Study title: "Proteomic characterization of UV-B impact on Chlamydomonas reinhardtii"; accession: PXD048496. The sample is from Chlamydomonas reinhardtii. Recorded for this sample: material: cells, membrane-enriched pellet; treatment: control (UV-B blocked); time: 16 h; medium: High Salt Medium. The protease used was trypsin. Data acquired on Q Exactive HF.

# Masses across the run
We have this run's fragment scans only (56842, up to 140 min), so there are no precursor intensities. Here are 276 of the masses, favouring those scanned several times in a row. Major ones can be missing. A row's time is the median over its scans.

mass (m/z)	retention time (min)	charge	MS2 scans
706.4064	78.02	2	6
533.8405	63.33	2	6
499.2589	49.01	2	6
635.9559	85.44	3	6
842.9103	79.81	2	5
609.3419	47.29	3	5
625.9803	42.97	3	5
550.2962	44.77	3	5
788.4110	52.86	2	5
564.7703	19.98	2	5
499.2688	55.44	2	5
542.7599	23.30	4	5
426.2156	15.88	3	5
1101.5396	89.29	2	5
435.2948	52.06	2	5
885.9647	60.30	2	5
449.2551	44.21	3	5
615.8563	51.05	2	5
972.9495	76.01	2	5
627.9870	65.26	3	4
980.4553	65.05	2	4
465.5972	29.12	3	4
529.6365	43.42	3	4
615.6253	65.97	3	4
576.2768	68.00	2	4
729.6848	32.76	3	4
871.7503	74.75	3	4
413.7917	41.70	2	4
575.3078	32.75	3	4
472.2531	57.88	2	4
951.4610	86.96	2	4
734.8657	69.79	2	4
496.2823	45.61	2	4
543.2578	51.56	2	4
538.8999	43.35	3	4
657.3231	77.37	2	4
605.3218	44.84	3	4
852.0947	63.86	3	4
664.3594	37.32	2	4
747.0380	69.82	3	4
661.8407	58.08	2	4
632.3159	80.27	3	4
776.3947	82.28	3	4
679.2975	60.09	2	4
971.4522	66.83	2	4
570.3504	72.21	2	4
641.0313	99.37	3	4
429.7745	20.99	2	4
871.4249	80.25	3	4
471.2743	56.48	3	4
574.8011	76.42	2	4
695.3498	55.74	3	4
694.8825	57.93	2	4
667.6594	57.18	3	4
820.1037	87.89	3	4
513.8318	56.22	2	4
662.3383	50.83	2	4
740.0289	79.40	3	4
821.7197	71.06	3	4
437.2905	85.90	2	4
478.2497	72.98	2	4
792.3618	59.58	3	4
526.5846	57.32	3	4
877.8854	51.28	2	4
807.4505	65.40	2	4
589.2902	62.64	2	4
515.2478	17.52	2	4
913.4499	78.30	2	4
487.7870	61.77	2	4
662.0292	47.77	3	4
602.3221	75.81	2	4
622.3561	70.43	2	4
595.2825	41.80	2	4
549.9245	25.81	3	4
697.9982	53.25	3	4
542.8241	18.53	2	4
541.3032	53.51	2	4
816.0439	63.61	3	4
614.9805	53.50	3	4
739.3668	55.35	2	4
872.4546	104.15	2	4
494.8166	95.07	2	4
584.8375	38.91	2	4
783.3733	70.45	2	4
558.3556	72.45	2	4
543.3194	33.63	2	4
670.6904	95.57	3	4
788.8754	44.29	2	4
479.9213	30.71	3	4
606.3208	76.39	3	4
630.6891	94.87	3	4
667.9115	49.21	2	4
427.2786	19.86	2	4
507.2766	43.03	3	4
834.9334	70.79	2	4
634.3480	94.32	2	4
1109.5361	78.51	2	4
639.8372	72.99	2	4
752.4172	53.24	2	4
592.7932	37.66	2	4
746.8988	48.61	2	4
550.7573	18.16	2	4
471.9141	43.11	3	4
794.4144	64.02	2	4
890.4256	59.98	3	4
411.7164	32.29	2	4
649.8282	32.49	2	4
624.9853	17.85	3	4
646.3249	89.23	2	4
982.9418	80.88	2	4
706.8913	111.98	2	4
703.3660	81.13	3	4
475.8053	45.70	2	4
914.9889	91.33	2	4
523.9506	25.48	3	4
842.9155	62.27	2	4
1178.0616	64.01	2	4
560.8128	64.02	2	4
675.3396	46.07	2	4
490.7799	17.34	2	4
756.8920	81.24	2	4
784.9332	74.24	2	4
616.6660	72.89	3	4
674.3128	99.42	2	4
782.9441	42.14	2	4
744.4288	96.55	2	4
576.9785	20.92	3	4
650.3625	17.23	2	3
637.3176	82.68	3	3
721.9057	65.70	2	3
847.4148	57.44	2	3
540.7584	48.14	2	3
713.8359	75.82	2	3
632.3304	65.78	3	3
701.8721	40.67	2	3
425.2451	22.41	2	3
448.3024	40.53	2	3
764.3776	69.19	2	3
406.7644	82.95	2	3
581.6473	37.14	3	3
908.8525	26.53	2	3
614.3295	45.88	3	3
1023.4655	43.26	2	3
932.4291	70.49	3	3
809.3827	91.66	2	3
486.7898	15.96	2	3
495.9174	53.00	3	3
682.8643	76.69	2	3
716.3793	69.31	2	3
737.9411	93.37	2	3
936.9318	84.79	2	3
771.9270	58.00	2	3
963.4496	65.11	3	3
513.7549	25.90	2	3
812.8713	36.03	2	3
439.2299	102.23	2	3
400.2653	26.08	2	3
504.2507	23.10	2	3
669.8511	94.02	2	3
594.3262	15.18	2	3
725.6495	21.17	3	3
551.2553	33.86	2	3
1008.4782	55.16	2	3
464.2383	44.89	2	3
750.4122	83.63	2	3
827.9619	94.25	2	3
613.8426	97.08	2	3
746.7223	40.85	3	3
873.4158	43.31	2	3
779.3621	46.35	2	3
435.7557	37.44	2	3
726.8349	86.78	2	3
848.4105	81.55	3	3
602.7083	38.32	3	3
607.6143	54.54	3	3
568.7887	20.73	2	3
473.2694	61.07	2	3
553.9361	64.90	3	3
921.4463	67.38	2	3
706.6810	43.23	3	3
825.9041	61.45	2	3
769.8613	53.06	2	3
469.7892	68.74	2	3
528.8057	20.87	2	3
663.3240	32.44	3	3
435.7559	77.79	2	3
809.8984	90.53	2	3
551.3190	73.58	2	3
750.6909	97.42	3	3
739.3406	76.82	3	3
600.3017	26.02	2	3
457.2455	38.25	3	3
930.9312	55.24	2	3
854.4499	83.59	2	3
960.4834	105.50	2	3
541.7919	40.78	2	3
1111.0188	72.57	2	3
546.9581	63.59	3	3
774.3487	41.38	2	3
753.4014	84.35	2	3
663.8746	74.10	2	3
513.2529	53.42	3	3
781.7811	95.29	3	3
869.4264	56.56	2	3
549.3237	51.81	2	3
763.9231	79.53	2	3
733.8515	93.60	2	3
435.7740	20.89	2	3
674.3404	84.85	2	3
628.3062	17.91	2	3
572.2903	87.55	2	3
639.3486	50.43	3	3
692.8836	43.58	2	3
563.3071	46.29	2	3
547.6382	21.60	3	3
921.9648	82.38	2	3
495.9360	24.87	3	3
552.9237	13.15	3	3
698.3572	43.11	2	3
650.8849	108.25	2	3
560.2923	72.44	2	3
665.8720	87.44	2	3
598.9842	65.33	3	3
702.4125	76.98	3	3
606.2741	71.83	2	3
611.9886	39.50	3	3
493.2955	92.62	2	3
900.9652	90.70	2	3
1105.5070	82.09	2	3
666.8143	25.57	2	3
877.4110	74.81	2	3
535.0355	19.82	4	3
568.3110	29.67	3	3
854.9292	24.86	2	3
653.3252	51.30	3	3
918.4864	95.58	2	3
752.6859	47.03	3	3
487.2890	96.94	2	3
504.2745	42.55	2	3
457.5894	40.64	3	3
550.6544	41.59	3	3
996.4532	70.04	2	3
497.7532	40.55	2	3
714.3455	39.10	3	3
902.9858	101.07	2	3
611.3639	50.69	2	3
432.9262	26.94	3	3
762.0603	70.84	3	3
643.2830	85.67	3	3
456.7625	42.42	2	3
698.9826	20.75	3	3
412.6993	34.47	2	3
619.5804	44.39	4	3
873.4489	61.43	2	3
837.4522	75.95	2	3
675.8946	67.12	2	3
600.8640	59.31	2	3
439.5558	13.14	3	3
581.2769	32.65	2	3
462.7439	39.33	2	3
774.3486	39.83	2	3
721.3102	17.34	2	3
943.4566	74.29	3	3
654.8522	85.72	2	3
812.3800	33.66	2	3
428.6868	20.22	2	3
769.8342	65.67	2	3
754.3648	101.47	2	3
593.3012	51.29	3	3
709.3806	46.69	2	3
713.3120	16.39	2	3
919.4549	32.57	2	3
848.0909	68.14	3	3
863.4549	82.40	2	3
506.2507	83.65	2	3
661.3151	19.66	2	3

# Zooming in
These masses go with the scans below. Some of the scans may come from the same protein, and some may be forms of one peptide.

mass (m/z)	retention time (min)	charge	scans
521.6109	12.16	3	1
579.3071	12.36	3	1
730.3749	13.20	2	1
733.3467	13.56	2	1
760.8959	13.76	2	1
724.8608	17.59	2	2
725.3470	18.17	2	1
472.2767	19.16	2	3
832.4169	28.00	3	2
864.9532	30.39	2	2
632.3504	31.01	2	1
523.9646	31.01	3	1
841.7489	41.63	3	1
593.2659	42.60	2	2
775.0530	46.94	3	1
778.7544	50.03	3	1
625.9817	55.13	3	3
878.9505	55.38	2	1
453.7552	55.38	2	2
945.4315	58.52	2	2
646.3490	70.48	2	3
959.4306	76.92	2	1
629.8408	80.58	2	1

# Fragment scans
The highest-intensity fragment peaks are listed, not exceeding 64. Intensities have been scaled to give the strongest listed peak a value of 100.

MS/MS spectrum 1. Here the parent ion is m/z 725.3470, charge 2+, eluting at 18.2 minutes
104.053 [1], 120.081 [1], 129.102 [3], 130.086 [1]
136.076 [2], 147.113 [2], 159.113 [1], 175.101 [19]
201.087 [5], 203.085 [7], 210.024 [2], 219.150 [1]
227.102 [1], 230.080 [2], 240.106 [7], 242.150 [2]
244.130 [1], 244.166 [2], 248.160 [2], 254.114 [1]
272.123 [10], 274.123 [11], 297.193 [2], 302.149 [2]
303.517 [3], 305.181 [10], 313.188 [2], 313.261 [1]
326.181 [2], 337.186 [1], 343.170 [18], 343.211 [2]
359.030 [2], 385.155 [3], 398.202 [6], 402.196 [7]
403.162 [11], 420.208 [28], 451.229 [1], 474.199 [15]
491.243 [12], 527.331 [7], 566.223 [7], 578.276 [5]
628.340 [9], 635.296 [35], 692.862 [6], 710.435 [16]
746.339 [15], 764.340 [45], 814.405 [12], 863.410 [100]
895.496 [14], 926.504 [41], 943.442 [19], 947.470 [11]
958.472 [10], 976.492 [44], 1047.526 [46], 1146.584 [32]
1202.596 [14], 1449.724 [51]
Hits:
1. MAAEAIVEGSAN(+0.98)GTK (confidence 99%)
From: Geranylgeranyl diphosphate reductase, chloroplastic (CHLRE_01g050950v5, A8HNE8)
Fragment ions: 104.053 Imm-M, 129.102 y1-H2O, 130.086 y1-NH3, 147.113 y1, 201.087 AE internal, 203.085 b2, 248.160 y2, 254.114 AAE-H2O internal, 272.123 AAE internal, 274.123 b3, 305.181 y3, 385.155 b4-H2O, 402.196 y4-H2O, 403.162 b4, 420.208 y4, 474.199 b5, 491.243 y5, 578.276 y6, 635.296 y7, 746.339 y8-H2O, 764.340 y8, 863.410 y9, 958.472 y10-H2O, 976.492 y10, 1047.526 y11

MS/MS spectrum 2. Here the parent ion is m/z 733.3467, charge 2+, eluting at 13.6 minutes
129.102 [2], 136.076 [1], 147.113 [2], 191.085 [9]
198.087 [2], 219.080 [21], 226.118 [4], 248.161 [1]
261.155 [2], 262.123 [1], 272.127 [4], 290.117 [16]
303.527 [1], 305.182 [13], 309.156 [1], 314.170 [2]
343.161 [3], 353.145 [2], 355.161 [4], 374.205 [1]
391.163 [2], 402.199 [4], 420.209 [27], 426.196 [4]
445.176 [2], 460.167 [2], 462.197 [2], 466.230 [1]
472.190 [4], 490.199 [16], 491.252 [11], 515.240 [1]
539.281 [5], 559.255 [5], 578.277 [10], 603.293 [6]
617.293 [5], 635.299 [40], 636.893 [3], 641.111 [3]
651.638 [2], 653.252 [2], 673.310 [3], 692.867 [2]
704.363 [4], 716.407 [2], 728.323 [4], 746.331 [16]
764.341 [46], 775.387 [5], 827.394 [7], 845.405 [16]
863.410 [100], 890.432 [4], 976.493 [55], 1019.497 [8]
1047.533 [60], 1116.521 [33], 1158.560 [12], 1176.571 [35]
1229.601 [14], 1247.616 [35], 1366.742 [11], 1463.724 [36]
Compared with scan 1, this peptide measures about 16.00 Da heavier. The peaks in common include scan 1's y3, y4, y6, y7, y8, y9, y10 and y11. Moved by the same mass: that scan's b2 to 219.080, b3 to 290.117, b5 to 490.199.
Hits:
1. M(+15.99)AAEAIVEGSAN(+0.98)GTK (confidence 99%)
From: Geranylgeranyl diphosphate reductase, chloroplastic (CHLRE_01g050950v5, A8HNE8)
Fragment ions: 129.102 y1-H2O, 147.113 y1, 191.085 a2, 219.080 b2, 226.118 b3-CH4SO, 248.161 y2, 262.123 a3, 290.117 b3, 305.182 y3, 314.170 EAI internal, 343.161 AAEA internal, 355.161 b4-CH4SO, 402.199 y4-H2O, 420.209 y4, 426.196 b5-CH4SO, 472.190 b5-H2O, 490.199 b5, 539.281 b6-CH4SO, 578.277 y6, 617.293 y7-H2O, 635.299 y7, 746.331 y8-H2O, 764.341 y8, 845.405 y9-H2O, 863.410 y9, 976.493 y10, 1047.533 y11, 1158.560 y12-H2O, 1176.571 y12, 1229.601 y13-H2O, 1247.616 y13

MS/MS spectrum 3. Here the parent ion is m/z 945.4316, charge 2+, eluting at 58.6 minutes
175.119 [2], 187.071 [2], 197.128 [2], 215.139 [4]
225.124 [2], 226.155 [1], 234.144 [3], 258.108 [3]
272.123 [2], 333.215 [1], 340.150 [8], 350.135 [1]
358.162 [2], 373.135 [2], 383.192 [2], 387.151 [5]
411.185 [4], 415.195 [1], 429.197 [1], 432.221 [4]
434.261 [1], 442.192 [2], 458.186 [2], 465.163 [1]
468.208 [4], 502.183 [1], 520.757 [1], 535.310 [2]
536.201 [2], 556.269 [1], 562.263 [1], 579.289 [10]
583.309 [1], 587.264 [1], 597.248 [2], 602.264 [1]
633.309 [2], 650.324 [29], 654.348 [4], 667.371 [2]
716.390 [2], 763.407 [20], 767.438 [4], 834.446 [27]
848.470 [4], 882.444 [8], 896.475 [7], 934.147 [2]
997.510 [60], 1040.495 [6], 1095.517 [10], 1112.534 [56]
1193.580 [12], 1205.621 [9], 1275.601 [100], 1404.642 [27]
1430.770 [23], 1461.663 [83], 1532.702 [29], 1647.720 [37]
Hits:
1. EIDAGEYDYAIAFQER (confidence 99%)
From: Geranylgeranyl diphosphate reductase, chloroplastic (CHLRE_01g050950v5, A8HNE8)
Fragment ions: 175.119 y1, 187.071 DA internal, 215.139 a2, 225.124 b2-H2O, 258.108 QE internal, 340.150 b3-H2O, 350.135 GEY internal, 358.162 b3, 373.135 DAGE internal, 411.185 b4-H2O, 415.195 y3-NH3, 429.197 b4, 432.221 y3, 465.163 GEYD internal, 468.208 b5-H2O, 562.263 y4-NH3, 579.289 y4, 597.248 b6-H2O, 650.324 y5, 763.407 y6, 834.446 y7, 997.510 y8, 1095.517 y9-NH3, 1112.534 y9, 1275.601 y10, 1404.642 y11, 1461.663 y12, 1532.702 y13, 1647.720 y14

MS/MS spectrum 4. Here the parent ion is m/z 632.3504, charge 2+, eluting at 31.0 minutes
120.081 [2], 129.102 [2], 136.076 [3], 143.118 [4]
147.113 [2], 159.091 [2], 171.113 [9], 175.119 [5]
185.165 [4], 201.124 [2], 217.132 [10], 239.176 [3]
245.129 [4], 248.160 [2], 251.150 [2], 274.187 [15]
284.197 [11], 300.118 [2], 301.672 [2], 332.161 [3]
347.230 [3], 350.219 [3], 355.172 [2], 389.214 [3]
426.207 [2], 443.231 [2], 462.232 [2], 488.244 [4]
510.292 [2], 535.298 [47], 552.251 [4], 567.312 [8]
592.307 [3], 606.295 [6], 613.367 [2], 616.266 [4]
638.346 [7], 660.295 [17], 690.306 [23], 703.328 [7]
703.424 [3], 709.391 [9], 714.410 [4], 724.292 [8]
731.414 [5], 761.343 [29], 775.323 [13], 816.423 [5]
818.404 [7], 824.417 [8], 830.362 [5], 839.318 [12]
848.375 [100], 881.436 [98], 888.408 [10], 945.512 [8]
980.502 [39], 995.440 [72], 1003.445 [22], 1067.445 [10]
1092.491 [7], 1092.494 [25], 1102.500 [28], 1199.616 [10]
Hits:
1. VALVGDAAGYVTK (confidence 99%)
From: Geranylgeranyl diphosphate reductase, chloroplastic (CHLRE_01g050950v5, A8HNE8)
Fragment ions: 129.102 y1-H2O, 136.076 Imm-Y, 143.118 a2, 147.113 y1, 171.113 b2, 248.160 y2, 284.197 b3, 347.230 y3, 510.292 y4, 567.312 y5, 638.346 y6, 709.391 y7, 824.417 y8, 881.436 y9, 980.502 y10
Apparently also in the isolation window: IHVANPVVDLDGDEM(+15.99)TR (3+), giving 175.119 y1, 251.150 b2, 350.219 b3, 535.298 b5, 724.292 y6, 731.414 b7, 839.318 y7, 945.512 b9

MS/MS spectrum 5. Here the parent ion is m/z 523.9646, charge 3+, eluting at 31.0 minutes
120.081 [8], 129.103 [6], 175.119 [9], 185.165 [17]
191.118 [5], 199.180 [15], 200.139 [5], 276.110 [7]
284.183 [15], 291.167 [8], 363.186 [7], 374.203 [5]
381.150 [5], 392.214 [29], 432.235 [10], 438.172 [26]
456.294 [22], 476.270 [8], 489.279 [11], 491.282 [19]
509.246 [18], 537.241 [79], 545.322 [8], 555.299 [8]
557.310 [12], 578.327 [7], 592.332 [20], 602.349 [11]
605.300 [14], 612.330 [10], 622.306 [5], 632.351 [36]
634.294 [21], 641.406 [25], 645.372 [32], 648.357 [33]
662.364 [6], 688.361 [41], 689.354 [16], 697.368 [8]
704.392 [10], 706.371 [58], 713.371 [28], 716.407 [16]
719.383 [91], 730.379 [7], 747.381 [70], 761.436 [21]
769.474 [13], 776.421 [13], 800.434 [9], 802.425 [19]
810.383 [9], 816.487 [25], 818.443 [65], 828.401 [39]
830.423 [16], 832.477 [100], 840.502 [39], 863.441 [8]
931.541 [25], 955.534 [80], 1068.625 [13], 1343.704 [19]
Hits:
1. IIGMSIDAQGKPALR (confidence 99%)
From: Glycine cleavage system P protein (CHLRE_12g534800v5, A8IVM9)
Fragment ions: 175.119 y1, 199.180 a2, 284.183 y5-NH3++, 456.294 y4, 578.327 y11++, 641.406 y6, 730.379 b7, 769.474 y7, 840.502 y8, 955.534 y9, 1068.625 y10, 1343.704 y13
Apparently also in the isolation window: DQHGVPLINTVTGSK (3+), giving 291.167 y3, 381.150 b3, 392.214 y4, 438.172 b4, 491.282 y5, 537.241 b5, 592.332 y6, 634.294 b6, 706.371 y7, 747.381 b7

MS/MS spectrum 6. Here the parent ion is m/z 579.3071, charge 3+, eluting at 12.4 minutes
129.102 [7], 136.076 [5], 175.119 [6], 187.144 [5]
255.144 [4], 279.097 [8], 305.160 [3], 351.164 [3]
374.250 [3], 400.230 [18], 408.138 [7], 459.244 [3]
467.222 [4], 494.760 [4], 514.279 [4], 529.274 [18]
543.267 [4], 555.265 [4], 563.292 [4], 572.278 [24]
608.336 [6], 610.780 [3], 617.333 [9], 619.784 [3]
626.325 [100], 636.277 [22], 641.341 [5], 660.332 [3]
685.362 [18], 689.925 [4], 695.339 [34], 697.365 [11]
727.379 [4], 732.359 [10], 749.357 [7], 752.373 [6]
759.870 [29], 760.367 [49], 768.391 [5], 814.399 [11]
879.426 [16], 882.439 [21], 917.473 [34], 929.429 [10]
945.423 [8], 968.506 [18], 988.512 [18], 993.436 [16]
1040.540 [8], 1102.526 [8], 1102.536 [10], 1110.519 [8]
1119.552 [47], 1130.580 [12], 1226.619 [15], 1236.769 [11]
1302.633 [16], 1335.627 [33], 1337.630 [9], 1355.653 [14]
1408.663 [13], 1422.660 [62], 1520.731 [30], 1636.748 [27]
Hits:
1. SKAVNVTGPGGAAPEGAPR (confidence 90%)
From: Putative nucleic acid binding protein (Nab1, Q8GV23)
Fragment ions: 175.119 y1, 255.144 y2-NH3, 400.230 y4, 529.274 y5, 626.325 y6, 660.332 b15-NH3++, 697.365 y7, 752.373 y17-NH3++, 768.391 y8, 882.439 y10, 968.506 b11, 1119.552 y13-H2O

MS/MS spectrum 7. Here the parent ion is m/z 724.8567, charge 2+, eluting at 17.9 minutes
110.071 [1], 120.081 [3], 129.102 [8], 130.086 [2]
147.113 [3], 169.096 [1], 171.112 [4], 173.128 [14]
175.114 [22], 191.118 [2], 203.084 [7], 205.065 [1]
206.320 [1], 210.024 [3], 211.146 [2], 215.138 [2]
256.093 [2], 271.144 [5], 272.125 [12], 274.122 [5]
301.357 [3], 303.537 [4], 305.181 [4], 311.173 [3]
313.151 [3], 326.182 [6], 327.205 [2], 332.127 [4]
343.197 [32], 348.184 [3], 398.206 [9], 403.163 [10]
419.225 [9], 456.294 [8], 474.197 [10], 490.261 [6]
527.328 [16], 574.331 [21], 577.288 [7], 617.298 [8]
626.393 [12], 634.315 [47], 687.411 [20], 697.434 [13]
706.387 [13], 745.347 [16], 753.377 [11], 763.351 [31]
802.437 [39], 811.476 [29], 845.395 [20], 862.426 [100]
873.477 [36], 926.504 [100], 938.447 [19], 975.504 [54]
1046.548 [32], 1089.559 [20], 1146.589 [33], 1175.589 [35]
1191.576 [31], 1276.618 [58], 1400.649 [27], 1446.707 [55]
Compared with scan 1, the neutral mass is about 0.98 Da lighter. Recurring here: scan 1's b2, b3, b4, b5, y1 and y3. Moved by the same mass: that scan's y4 to 419.225, y5 to 490.261, y6 to 577.288, y7 to 634.315, y8 to 763.351.
Hits:
1. MAAEAIVEGSANGTK (confidence 99%)
From: Geranylgeranyl diphosphate reductase, chloroplastic (CHLRE_01g050950v5, A8HNE8)
Fragment ions: 129.102 y1-H2O, 130.086 y1-NH3, 147.113 y1, 203.084 b2, 272.125 AAE internal, 274.122 b3, 305.181 y3, 403.163 b4, 419.225 y4, 474.197 b5, 490.261 y5, 577.288 y6, 634.315 y7, 745.347 y8-H2O, 763.351 y8, 845.395 y9-NH3, 862.426 y9, 975.504 y10, 1046.548 y11, 1175.589 y12

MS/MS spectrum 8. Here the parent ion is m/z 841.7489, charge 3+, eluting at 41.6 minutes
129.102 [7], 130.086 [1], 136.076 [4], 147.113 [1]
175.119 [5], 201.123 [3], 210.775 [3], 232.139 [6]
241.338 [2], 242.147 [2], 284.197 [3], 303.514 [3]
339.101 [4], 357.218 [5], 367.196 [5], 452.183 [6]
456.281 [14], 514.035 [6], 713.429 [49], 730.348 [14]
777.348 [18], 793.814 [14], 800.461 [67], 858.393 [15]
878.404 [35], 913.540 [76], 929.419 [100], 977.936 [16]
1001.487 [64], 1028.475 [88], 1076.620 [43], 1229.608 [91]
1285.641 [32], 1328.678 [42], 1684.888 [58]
Hits: no reliable match

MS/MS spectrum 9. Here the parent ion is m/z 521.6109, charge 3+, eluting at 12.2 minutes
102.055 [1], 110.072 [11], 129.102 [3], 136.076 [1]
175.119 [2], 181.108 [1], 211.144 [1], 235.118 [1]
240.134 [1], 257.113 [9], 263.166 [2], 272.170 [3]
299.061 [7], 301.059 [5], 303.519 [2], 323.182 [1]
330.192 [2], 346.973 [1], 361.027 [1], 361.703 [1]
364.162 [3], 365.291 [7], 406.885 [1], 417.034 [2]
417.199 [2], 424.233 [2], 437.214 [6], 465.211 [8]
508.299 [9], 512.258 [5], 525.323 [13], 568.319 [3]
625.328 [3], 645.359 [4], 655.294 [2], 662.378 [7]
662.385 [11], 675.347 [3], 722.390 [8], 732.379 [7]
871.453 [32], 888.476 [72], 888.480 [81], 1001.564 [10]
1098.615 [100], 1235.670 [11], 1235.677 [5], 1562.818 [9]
Hits:
1. (+27.99)-VEAHPIPEHPRPR (confidence 80%)
From: Geranylgeranyl diphosphate reductase, chloroplastic (CHLRE_01g050950v5, A8HNE8), if the peptide is right
Fragment ions: 102.055 Imm-E, 110.072 Imm-H, 175.119 y1, 211.144 PI internal, 235.118 HP internal, 257.113 b2, 263.166 y4++, 272.170 y2, 323.182 y5-NH3++, 364.162 PEH internal, 437.214 a4, 465.211 b4, 508.299 y4-NH3, 525.323 y4, 645.359 y5-NH3, 662.385 y5, 675.347 b6, 871.453 y7-NH3, 888.480 y7, 1001.564 y8, 1098.615 y9, 1235.677 y10, 1562.818 precursor

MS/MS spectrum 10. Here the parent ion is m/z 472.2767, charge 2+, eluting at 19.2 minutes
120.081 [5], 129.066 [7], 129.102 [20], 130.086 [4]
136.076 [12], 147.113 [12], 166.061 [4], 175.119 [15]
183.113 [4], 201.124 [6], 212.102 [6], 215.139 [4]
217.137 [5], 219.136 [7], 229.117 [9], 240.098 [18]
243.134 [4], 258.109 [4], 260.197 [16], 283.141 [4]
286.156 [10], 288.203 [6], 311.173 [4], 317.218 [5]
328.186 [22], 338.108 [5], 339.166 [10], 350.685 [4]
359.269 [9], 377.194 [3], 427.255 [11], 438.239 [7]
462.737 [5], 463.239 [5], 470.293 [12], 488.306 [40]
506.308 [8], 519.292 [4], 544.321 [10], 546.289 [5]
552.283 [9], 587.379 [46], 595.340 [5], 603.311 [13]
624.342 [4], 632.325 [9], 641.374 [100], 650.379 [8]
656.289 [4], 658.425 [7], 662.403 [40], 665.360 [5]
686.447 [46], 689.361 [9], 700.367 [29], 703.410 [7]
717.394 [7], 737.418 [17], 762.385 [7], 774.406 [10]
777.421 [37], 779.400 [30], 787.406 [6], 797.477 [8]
Hits:
1. EQVVEVLK (confidence 99%)
From: Uncharacterized protein (CHLRE_06g272850v5, A8HVP7)
Fragment ions: 129.102 y1-H2O, 130.086 y1-NH3, 147.113 y1, 240.098 b2-H2O, 258.109 b2, 260.197 y2, 328.186 VVE internal, 339.166 b3-H2O, 359.269 y3, 427.255 VVEV internal, 438.239 b4-H2O, 470.293 y4-H2O, 488.306 y4, 587.379 y5, 686.447 y6, 797.477 y7-NH3

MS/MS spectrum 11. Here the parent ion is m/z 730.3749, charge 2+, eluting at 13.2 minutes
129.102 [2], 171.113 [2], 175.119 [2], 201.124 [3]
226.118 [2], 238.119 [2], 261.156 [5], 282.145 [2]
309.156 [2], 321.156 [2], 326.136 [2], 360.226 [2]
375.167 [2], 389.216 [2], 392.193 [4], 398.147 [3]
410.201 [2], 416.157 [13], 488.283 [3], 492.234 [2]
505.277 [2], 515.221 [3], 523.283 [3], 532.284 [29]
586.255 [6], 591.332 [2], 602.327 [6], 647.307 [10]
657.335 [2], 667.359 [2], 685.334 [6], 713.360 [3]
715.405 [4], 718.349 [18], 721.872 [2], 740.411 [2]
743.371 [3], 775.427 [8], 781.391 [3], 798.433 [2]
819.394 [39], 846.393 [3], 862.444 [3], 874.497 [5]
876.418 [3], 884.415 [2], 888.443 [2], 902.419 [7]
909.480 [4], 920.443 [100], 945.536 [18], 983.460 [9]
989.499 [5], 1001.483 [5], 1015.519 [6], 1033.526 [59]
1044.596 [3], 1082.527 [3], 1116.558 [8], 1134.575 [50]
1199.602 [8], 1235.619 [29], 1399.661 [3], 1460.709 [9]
Hits:
1. YDHVAVGTGTVVNK (confidence 90%)
From: Geranylgeranyl diphosphate reductase, chloroplastic (CHLRE_01g050950v5, A8HNE8)
Fragment ions: 129.102 y1-H2O, 261.156 y2, 360.226 y3, 398.147 b3-H2O, 416.157 b3, 492.234 b10-H2O++, 515.221 b4, 586.255 b5, 591.332 y12++, 657.335 b13++, 685.334 b6, 721.872 precursor-NH3++, 775.427 y8, 874.497 y9, 945.536 y10, 983.460 b10-H2O, 1001.483 b10, 1044.596 y11, 1082.527 b11-H2O, 1199.602 b12

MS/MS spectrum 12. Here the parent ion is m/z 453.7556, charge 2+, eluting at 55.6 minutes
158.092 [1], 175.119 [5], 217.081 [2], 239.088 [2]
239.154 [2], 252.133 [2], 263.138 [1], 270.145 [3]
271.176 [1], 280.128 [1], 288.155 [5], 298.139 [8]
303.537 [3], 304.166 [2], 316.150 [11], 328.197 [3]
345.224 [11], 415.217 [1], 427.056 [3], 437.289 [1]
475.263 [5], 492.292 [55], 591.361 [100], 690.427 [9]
Hits:
1. (+27.99)-STVVFGLR (confidence 85%)
From: Uncharacterized protein (CHLRE_06g272850v5, A8HVP7)
Fragment ions: 158.092 y1-NH3, 175.119 y1, 217.081 b2, 271.176 y2-NH3, 288.155 a3, 298.139 b3-H2O, 304.166 VFG internal, 316.150 b3, 328.197 y3-NH3, 345.224 y3, 415.217 b4, 475.263 y4-NH3, 492.292 y4, 591.361 y5, 690.427 y6

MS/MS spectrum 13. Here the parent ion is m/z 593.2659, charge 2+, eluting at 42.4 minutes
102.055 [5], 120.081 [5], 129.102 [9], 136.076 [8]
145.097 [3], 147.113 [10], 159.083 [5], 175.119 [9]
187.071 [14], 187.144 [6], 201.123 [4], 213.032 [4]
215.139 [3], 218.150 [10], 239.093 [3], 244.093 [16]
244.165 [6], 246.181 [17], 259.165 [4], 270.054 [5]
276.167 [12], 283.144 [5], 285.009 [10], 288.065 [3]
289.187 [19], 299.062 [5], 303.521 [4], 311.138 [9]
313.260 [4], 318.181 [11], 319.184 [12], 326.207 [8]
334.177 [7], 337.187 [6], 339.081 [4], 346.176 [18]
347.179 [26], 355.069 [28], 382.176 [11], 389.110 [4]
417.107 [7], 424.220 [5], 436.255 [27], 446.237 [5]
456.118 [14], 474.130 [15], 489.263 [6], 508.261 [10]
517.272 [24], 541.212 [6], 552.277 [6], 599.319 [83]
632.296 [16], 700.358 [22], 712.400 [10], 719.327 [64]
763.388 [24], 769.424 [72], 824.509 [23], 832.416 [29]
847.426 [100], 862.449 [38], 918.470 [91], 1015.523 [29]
Hits:
1. C(+39.99)SGEGIYFAAK (confidence 75%)
From: Geranylgeranyl diphosphate reductase, chloroplastic (CHLRE_01g050950v5, A8HNE8), if the peptide is right
Fragment ions: 102.055 Imm-E, 120.081 Imm-F, 129.102 y1-H2O, 136.076 Imm-Y, 147.113 y1, 201.123 y2-NH3, 213.032 b2-H2O, 218.150 y2, 244.093 GEG internal, 270.054 b3-H2O, 288.065 b3, 289.187 y3, 334.177 GIY internal, 382.176 YFA internal, 389.110 a4, 417.107 b4, 424.220 IYF internal, 436.255 y4, 456.118 b5-H2O, 474.130 b5, 599.319 y5, 712.400 y6, 769.424 y7

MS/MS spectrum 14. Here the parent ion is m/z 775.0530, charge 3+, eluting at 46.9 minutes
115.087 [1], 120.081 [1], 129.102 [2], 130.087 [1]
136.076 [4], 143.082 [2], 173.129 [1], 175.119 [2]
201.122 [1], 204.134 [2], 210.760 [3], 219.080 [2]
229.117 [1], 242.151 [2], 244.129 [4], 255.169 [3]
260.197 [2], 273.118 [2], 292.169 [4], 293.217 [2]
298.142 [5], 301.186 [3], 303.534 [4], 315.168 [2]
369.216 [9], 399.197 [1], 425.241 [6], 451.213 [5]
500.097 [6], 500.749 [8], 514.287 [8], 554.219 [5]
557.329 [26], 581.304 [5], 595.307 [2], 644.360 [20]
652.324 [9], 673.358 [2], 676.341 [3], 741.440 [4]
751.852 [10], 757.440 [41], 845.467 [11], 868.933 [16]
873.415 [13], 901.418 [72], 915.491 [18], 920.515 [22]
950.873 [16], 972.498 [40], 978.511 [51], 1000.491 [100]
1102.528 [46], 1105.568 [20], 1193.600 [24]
Hits:
1. RPTEVSC(+57.02)AVMSGQYLSPAELK (confidence 90%)
From: Uncharacterized protein (CHLRE_06g272850v5, A8HVP7)
Fragment ions: 129.102 y1-H2O, 130.087 y1-NH3, 136.076 Imm-Y, 173.129 LS-CO internal, 201.122 LS internal, 219.080 MS internal, 229.117 EV internal, 260.197 y2, 273.118 SGQ internal, 292.169 b5++, 298.142 PAE internal, 369.216 LSPA internal, 451.213 b8++, 500.749 b9++, 557.329 y5, 644.360 y6, 757.440 y7, 901.418 b8, 920.515 y8, 972.498 a9, 1000.491 b9, 1105.568 y10

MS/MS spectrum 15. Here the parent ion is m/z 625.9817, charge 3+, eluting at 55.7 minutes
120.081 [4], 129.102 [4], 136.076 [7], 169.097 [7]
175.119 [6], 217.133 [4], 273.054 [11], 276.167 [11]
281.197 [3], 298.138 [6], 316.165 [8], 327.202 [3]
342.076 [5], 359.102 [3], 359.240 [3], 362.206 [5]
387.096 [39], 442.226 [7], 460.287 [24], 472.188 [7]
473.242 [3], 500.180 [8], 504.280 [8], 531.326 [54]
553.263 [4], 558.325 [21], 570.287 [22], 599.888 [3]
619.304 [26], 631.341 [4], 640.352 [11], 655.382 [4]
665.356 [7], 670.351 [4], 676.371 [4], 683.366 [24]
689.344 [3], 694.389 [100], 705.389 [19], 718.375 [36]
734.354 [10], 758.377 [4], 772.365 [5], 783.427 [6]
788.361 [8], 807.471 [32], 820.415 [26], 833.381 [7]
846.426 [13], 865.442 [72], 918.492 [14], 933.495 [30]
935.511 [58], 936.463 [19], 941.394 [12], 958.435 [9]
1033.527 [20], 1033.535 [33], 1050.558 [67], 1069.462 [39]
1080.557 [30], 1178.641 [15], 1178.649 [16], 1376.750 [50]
Hits:
1. C(+39.99)ENLPTKDQLYATIAR (confidence 75%)
From: Uncharacterized protein (CHLRE_06g272850v5, A8HVP7), if the peptide is right
Fragment ions: 136.076 Imm-Y, 175.119 y1, 273.054 b2, 327.202 PTK internal, 359.102 a3, 359.240 y3, 387.096 b3, 442.226 PTKD internal, 460.287 y4, 472.188 a4, 500.180 b4, 531.326 y5, 570.287 PTKDQ internal, 631.341 y11-H2O++, 640.352 y11++, 676.371 y6-H2O, 683.366 PTKDQL internal, 694.389 y6, 807.471 y7, 941.394 b8, 1033.535 y9-NH3, 1050.558 y9, 1069.462 b9, 1178.649 y10, 1376.750 y12

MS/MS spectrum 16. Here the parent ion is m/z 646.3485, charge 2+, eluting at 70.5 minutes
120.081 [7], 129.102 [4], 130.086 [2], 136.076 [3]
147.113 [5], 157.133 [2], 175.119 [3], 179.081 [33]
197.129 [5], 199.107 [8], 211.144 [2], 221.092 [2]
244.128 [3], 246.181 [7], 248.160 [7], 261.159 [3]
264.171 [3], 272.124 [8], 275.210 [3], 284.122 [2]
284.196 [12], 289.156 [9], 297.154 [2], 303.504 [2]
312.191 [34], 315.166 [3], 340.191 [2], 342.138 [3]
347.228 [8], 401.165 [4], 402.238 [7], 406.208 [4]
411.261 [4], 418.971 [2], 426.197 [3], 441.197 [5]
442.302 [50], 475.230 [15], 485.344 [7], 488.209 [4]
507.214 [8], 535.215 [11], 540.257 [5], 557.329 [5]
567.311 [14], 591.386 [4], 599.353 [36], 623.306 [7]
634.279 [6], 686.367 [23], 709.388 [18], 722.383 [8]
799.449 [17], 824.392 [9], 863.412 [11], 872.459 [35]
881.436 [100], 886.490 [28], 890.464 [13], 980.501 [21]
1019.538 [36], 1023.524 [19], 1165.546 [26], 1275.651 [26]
Relative to scan 4, this peptide measures about 28.00 Da heavier. The peaks in common include scan 4's y1, y2, y3, y5, y7, y9 and y10. Shifted by that mass: scan 4's b2 to 199.107, b3 to 312.191.
Hits:
1. (+27.99)-VALVGDAAGYVTK (confidence 85%)
From: Geranylgeranyl diphosphate reductase, chloroplastic (CHLRE_01g050950v5, A8HNE8)
Fragment ions: 129.102 y1-H2O, 130.086 y1-NH3, 136.076 Imm-Y, 147.113 y1, 199.107 b2, 248.160 y2, 272.124 VGD internal, 284.196 a3, 312.191 b3, 347.228 y3, 411.261 b4, 567.311 y5, 709.388 y7, 881.436 y9, 980.501 y10

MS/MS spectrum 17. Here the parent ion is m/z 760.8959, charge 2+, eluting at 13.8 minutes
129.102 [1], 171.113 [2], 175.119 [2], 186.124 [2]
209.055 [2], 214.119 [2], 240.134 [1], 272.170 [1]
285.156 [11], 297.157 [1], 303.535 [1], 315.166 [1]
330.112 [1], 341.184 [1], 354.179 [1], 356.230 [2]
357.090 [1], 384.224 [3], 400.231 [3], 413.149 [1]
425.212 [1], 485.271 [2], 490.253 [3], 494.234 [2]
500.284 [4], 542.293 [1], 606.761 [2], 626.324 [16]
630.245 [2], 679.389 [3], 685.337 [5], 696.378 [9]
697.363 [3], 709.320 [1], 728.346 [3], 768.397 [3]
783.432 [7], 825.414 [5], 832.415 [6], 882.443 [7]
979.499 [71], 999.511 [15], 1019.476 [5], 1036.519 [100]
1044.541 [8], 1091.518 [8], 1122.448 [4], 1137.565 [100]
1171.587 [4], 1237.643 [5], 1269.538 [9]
Against scan 6, this peptide measures about 215.12 Da lighter. Recurring here: scan 6's y1, y4, y6, y7, y8 and y10.
Hits:
1. AVNVTGPGGAAPEGAPR (confidence 99%)
From: Putative nucleic acid binding protein (Nab1, Q8GV23)
Fragment ions: 171.113 b2, 175.119 y1, 186.124 VN-CO internal, 214.119 VN internal, 240.134 AAP internal, 272.170 y2, 285.156 b3, 297.157 GAAP internal, 315.166 NVT internal, 354.179 PGGAA internal, 356.230 a4, 384.224 b4, 400.231 y4, 485.271 b5, 490.253 y11++, 542.293 b6, 626.324 y6, 697.363 y7, 768.397 y8, 825.414 y9, 882.443 y10, 979.499 y11, 1036.519 y12, 1137.565 y13

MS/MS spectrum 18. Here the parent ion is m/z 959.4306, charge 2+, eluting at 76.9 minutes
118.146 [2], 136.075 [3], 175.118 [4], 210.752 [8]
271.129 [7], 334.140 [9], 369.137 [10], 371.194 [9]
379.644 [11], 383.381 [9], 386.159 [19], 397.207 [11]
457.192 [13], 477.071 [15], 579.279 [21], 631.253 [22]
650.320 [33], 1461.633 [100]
Hits:
1. (+27.99)-EIDAGEYDYAIAFQER (confidence 40%)
From: Geranylgeranyl diphosphate reductase, chloroplastic (CHLRE_01g050950v5, A8HNE8), if the peptide is right
Fragment ions: 136.075 Imm-Y, 175.118 y1, 271.129 b2, 386.159 b3, 457.192 b4, 579.279 y4, 650.320 y5

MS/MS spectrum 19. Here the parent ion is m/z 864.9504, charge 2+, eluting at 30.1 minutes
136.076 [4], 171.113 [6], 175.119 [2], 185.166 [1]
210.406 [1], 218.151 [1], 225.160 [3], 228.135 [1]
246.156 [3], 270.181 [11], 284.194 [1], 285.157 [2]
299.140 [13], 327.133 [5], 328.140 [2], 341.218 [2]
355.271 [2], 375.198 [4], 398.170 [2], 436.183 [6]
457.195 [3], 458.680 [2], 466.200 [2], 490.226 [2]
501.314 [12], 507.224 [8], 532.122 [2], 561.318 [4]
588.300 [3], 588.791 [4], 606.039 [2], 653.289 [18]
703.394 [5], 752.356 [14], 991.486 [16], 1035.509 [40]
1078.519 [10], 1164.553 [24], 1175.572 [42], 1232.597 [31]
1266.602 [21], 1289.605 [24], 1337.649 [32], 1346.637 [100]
Hits:
1. VAVIGGGPSGAC(+57.02)AAETLAK (confidence 99%)
From: Geranylgeranyl diphosphate reductase, chloroplastic (CHLRE_01g050950v5, A8HNE8)
Fragment ions: 171.113 b2, 218.151 y2, 228.135 IGG internal, 270.181 b3, 285.157 IGGG internal, 341.218 AVIG internal, 561.318 y5, 703.394 y7, 991.486 y10, 1078.519 y11, 1175.572 y12, 1232.597 y13, 1289.605 y14, 1346.637 y15
Apparently also in the isolation window: YYATESM(+15.99)LVYDEAR (2+), giving 175.119 y1, 246.156 y2, 327.133 b2, 375.198 y3, 398.170 b3, 490.226 y4, 653.289 y5, 752.356 y6

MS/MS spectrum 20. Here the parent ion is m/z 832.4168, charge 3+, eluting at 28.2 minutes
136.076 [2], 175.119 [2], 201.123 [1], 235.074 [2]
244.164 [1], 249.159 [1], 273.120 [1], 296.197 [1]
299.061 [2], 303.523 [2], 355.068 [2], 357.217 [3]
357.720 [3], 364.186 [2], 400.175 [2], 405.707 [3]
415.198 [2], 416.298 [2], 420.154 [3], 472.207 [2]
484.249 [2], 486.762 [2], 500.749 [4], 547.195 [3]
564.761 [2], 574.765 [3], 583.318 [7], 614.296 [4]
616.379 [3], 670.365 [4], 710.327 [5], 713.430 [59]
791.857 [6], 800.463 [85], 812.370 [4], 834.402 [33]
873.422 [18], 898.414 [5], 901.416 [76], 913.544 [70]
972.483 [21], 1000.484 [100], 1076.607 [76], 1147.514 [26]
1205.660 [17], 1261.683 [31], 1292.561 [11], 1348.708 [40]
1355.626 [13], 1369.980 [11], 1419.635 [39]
Compared with scan 14, the neutral mass is about 172.09 Da heavier. Shared peaks include scan 14's b8, b9 and b9++.
Hits:
1. RPTEVSC(+57.02)AVM(+15.99)SGQYLSPAELKR (confidence 99%)
From: Uncharacterized protein (CHLRE_06g272850v5, A8HVP7)
Fragment ions: 136.076 Imm-Y, 175.119 y1, 201.123 LS internal, 235.074 M(+15.99)S internal, 273.120 SGQ internal, 357.217 y6++, 364.186 YLS internal, 416.298 y3, 420.154 M(+15.99)SGQ internal, 484.249 b4, 500.749 b9++, 583.318 b5, 616.379 y5, 710.327 b13++, 713.430 y6, 791.857 b14++, 800.463 y7, 812.370 b7-H2O, 873.422 a8, 901.416 b8, 913.544 y8, 1000.484 b9, 1076.607 y9, 1147.514 b10, 1261.683 y11, 1348.708 y12, 1355.626 b13-CH4SO, 1419.635 b13

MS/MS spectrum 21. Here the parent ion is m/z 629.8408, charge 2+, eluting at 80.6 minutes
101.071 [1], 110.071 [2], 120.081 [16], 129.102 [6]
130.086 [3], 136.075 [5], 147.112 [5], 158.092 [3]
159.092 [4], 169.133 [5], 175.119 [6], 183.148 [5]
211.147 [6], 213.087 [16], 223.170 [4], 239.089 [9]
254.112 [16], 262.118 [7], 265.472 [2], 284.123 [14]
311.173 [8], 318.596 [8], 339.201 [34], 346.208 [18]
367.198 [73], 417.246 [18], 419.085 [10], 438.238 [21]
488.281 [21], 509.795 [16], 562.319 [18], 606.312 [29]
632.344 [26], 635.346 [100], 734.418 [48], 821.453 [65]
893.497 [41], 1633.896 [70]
Hits:
1. VN(-17.03)GLASVFAAGAAK (confidence 70%)
From: Glycine cleavage system P protein (CHLRE_12g534800v5, A8IVM9), if the peptide is right
Fragment ions: 120.081 Imm-F, 129.102 y1-H2O, 130.086 y1-NH3, 147.112 y1, 254.112 b3, 339.201 a4, 346.208 y4, 367.198 b4, 417.246 y5, 438.238 b5, 488.281 y6, 606.312 b7-H2O, 635.346 y7, 734.418 y8, 821.453 y9

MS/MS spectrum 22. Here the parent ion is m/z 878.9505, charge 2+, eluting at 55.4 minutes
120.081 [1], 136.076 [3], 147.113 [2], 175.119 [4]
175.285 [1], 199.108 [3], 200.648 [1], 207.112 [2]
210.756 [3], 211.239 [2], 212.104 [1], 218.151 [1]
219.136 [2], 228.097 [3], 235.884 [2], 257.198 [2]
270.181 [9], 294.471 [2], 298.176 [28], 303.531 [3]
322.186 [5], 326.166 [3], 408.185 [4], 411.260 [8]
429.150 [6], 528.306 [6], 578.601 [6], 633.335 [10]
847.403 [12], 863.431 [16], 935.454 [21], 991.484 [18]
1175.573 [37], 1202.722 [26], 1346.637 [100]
Hits:
1. (+27.99)-VAVIGGGPSGAC(+57.02)AAETLAK (confidence 35%)
From: Geranylgeranyl diphosphate reductase, chloroplastic (CHLRE_01g050950v5, A8HNE8), if the peptide is right
Fragment ions: 147.113 y1, 199.108 b2, 212.104 GGP internal, 218.151 y2, 270.181 a3, 298.176 b3, 411.260 b4, 863.431 y8, 991.484 y10, 1175.573 y12, 1346.637 y15

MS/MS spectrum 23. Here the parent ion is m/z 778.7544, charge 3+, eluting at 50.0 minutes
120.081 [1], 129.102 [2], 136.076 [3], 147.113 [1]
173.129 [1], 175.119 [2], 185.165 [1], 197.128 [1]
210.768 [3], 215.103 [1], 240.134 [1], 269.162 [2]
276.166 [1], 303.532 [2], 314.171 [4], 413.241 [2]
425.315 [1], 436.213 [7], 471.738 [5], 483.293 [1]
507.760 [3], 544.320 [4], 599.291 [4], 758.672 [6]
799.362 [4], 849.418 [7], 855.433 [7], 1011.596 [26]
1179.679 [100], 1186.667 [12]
Hits:
1. ASQGATAAAAAAAAAPAPVATVAGLQR (confidence 60%)
From: Uncharacterized protein (CHLRE_07g324000v5, A0A2K3DJ82), if the peptide is right
Fragment ions: 175.119 y1, 197.128 PV internal, 240.134 AAP internal, 544.320 y5, 1011.596 y10, 1179.679 y12

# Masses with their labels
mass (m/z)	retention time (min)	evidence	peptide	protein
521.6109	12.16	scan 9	(+27.99)-VEAHPIPEHPRPR (uncertain)	Geranylgeranyl diphosphate reductase, chloroplastic (A8HNE8), if the peptide is right
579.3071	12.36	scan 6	SKAVNVTGPGGAAPEGAPR	Nab1
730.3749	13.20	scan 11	YDHVAVGTGTVVNK	Geranylgeranyl diphosphate reductase, chloroplastic (A8HNE8)
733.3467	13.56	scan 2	M(+15.99)AAEAIVEGSAN(+0.98)GTK	Geranylgeranyl diphosphate reductase, chloroplastic (A8HNE8)
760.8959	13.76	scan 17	AVNVTGPGGAAPEGAPR	Nab1
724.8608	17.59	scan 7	MAAEAIVEGSANGTK	Geranylgeranyl diphosphate reductase, chloroplastic (A8HNE8)
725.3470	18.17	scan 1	MAAEAIVEGSAN(+0.98)GTK	Geranylgeranyl diphosphate reductase, chloroplastic (A8HNE8)
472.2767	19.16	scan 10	EQVVEVLK	Uncharacterized protein (A8HVP7)
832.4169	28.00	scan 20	RPTEVSC(+57.02)AVM(+15.99)SGQYLSPAELKR	Uncharacterized protein (A8HVP7)
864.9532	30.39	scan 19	VAVIGGGPSGAC(+57.02)AAETLAK	Geranylgeranyl diphosphate reductase, chloroplastic (A8HNE8)
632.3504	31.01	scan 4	VALVGDAAGYVTK	Geranylgeranyl diphosphate reductase, chloroplastic (A8HNE8)
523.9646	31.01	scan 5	IIGMSIDAQGKPALR	Glycine cleavage system P protein (A8IVM9)
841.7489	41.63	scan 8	unassigned	-
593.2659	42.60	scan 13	C(+39.99)SGEGIYFAAK (uncertain)	Geranylgeranyl diphosphate reductase, chloroplastic (A8HNE8), if the peptide is right
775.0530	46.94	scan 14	RPTEVSC(+57.02)AVMSGQYLSPAELK	Uncharacterized protein (A8HVP7)
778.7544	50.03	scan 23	ASQGATAAAAAAAAAPAPVATVAGLQR (uncertain)	Uncharacterized protein (A0A2K3DJ82), if the peptide is right
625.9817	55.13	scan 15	C(+39.99)ENLPTKDQLYATIAR (uncertain)	Uncharacterized protein (A8HVP7), if the peptide is right
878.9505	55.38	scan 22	(+27.99)-VAVIGGGPSGAC(+57.02)AAETLAK (only a guess)	Geranylgeranyl diphosphate reductase, chloroplastic (A8HNE8), if the peptide is right
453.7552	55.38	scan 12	(+27.99)-STVVFGLR	Uncharacterized protein (A8HVP7)
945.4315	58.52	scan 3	EIDAGEYDYAIAFQER	Geranylgeranyl diphosphate reductase, chloroplastic (A8HNE8)
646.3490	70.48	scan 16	(+27.99)-VALVGDAAGYVTK	Geranylgeranyl diphosphate reductase, chloroplastic (A8HNE8)
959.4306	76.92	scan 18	(+27.99)-EIDAGEYDYAIAFQER (only a guess)	Geranylgeranyl diphosphate reductase, chloroplastic (A8HNE8), if the peptide is right
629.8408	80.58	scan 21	VN(-17.03)GLASVFAAGAAK (uncertain)	Glycine cleavage system P protein (A8IVM9), if the peptide is right

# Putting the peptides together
- Scans 1, 2, 3, 4, 7, 11, 16 and 19: 5 peptides of Geranylgeranyl diphosphate reductase, chloroplastic (CHLRE_01g050950v5, A8HNE8). These scans cover residues 82-100, 243-258, 293-306, 350-362 and 377-391 of its 504 residues. Scans 9, 13, 18 and 22 may belong here too.
- Scans 6 and 17: 2 peptides of Putative nucleic acid binding protein (Nab1, Q8GV23). These scans cover residues 65-83 of its 247 residues.
- Scans 10, 12, 14 and 20: 4 peptides of Uncharacterized protein (CHLRE_06g272850v5, A8HVP7). These scans cover residues 42-49, 55-62 and 154-175 of its 235 residues. Scan 15 may belong here too.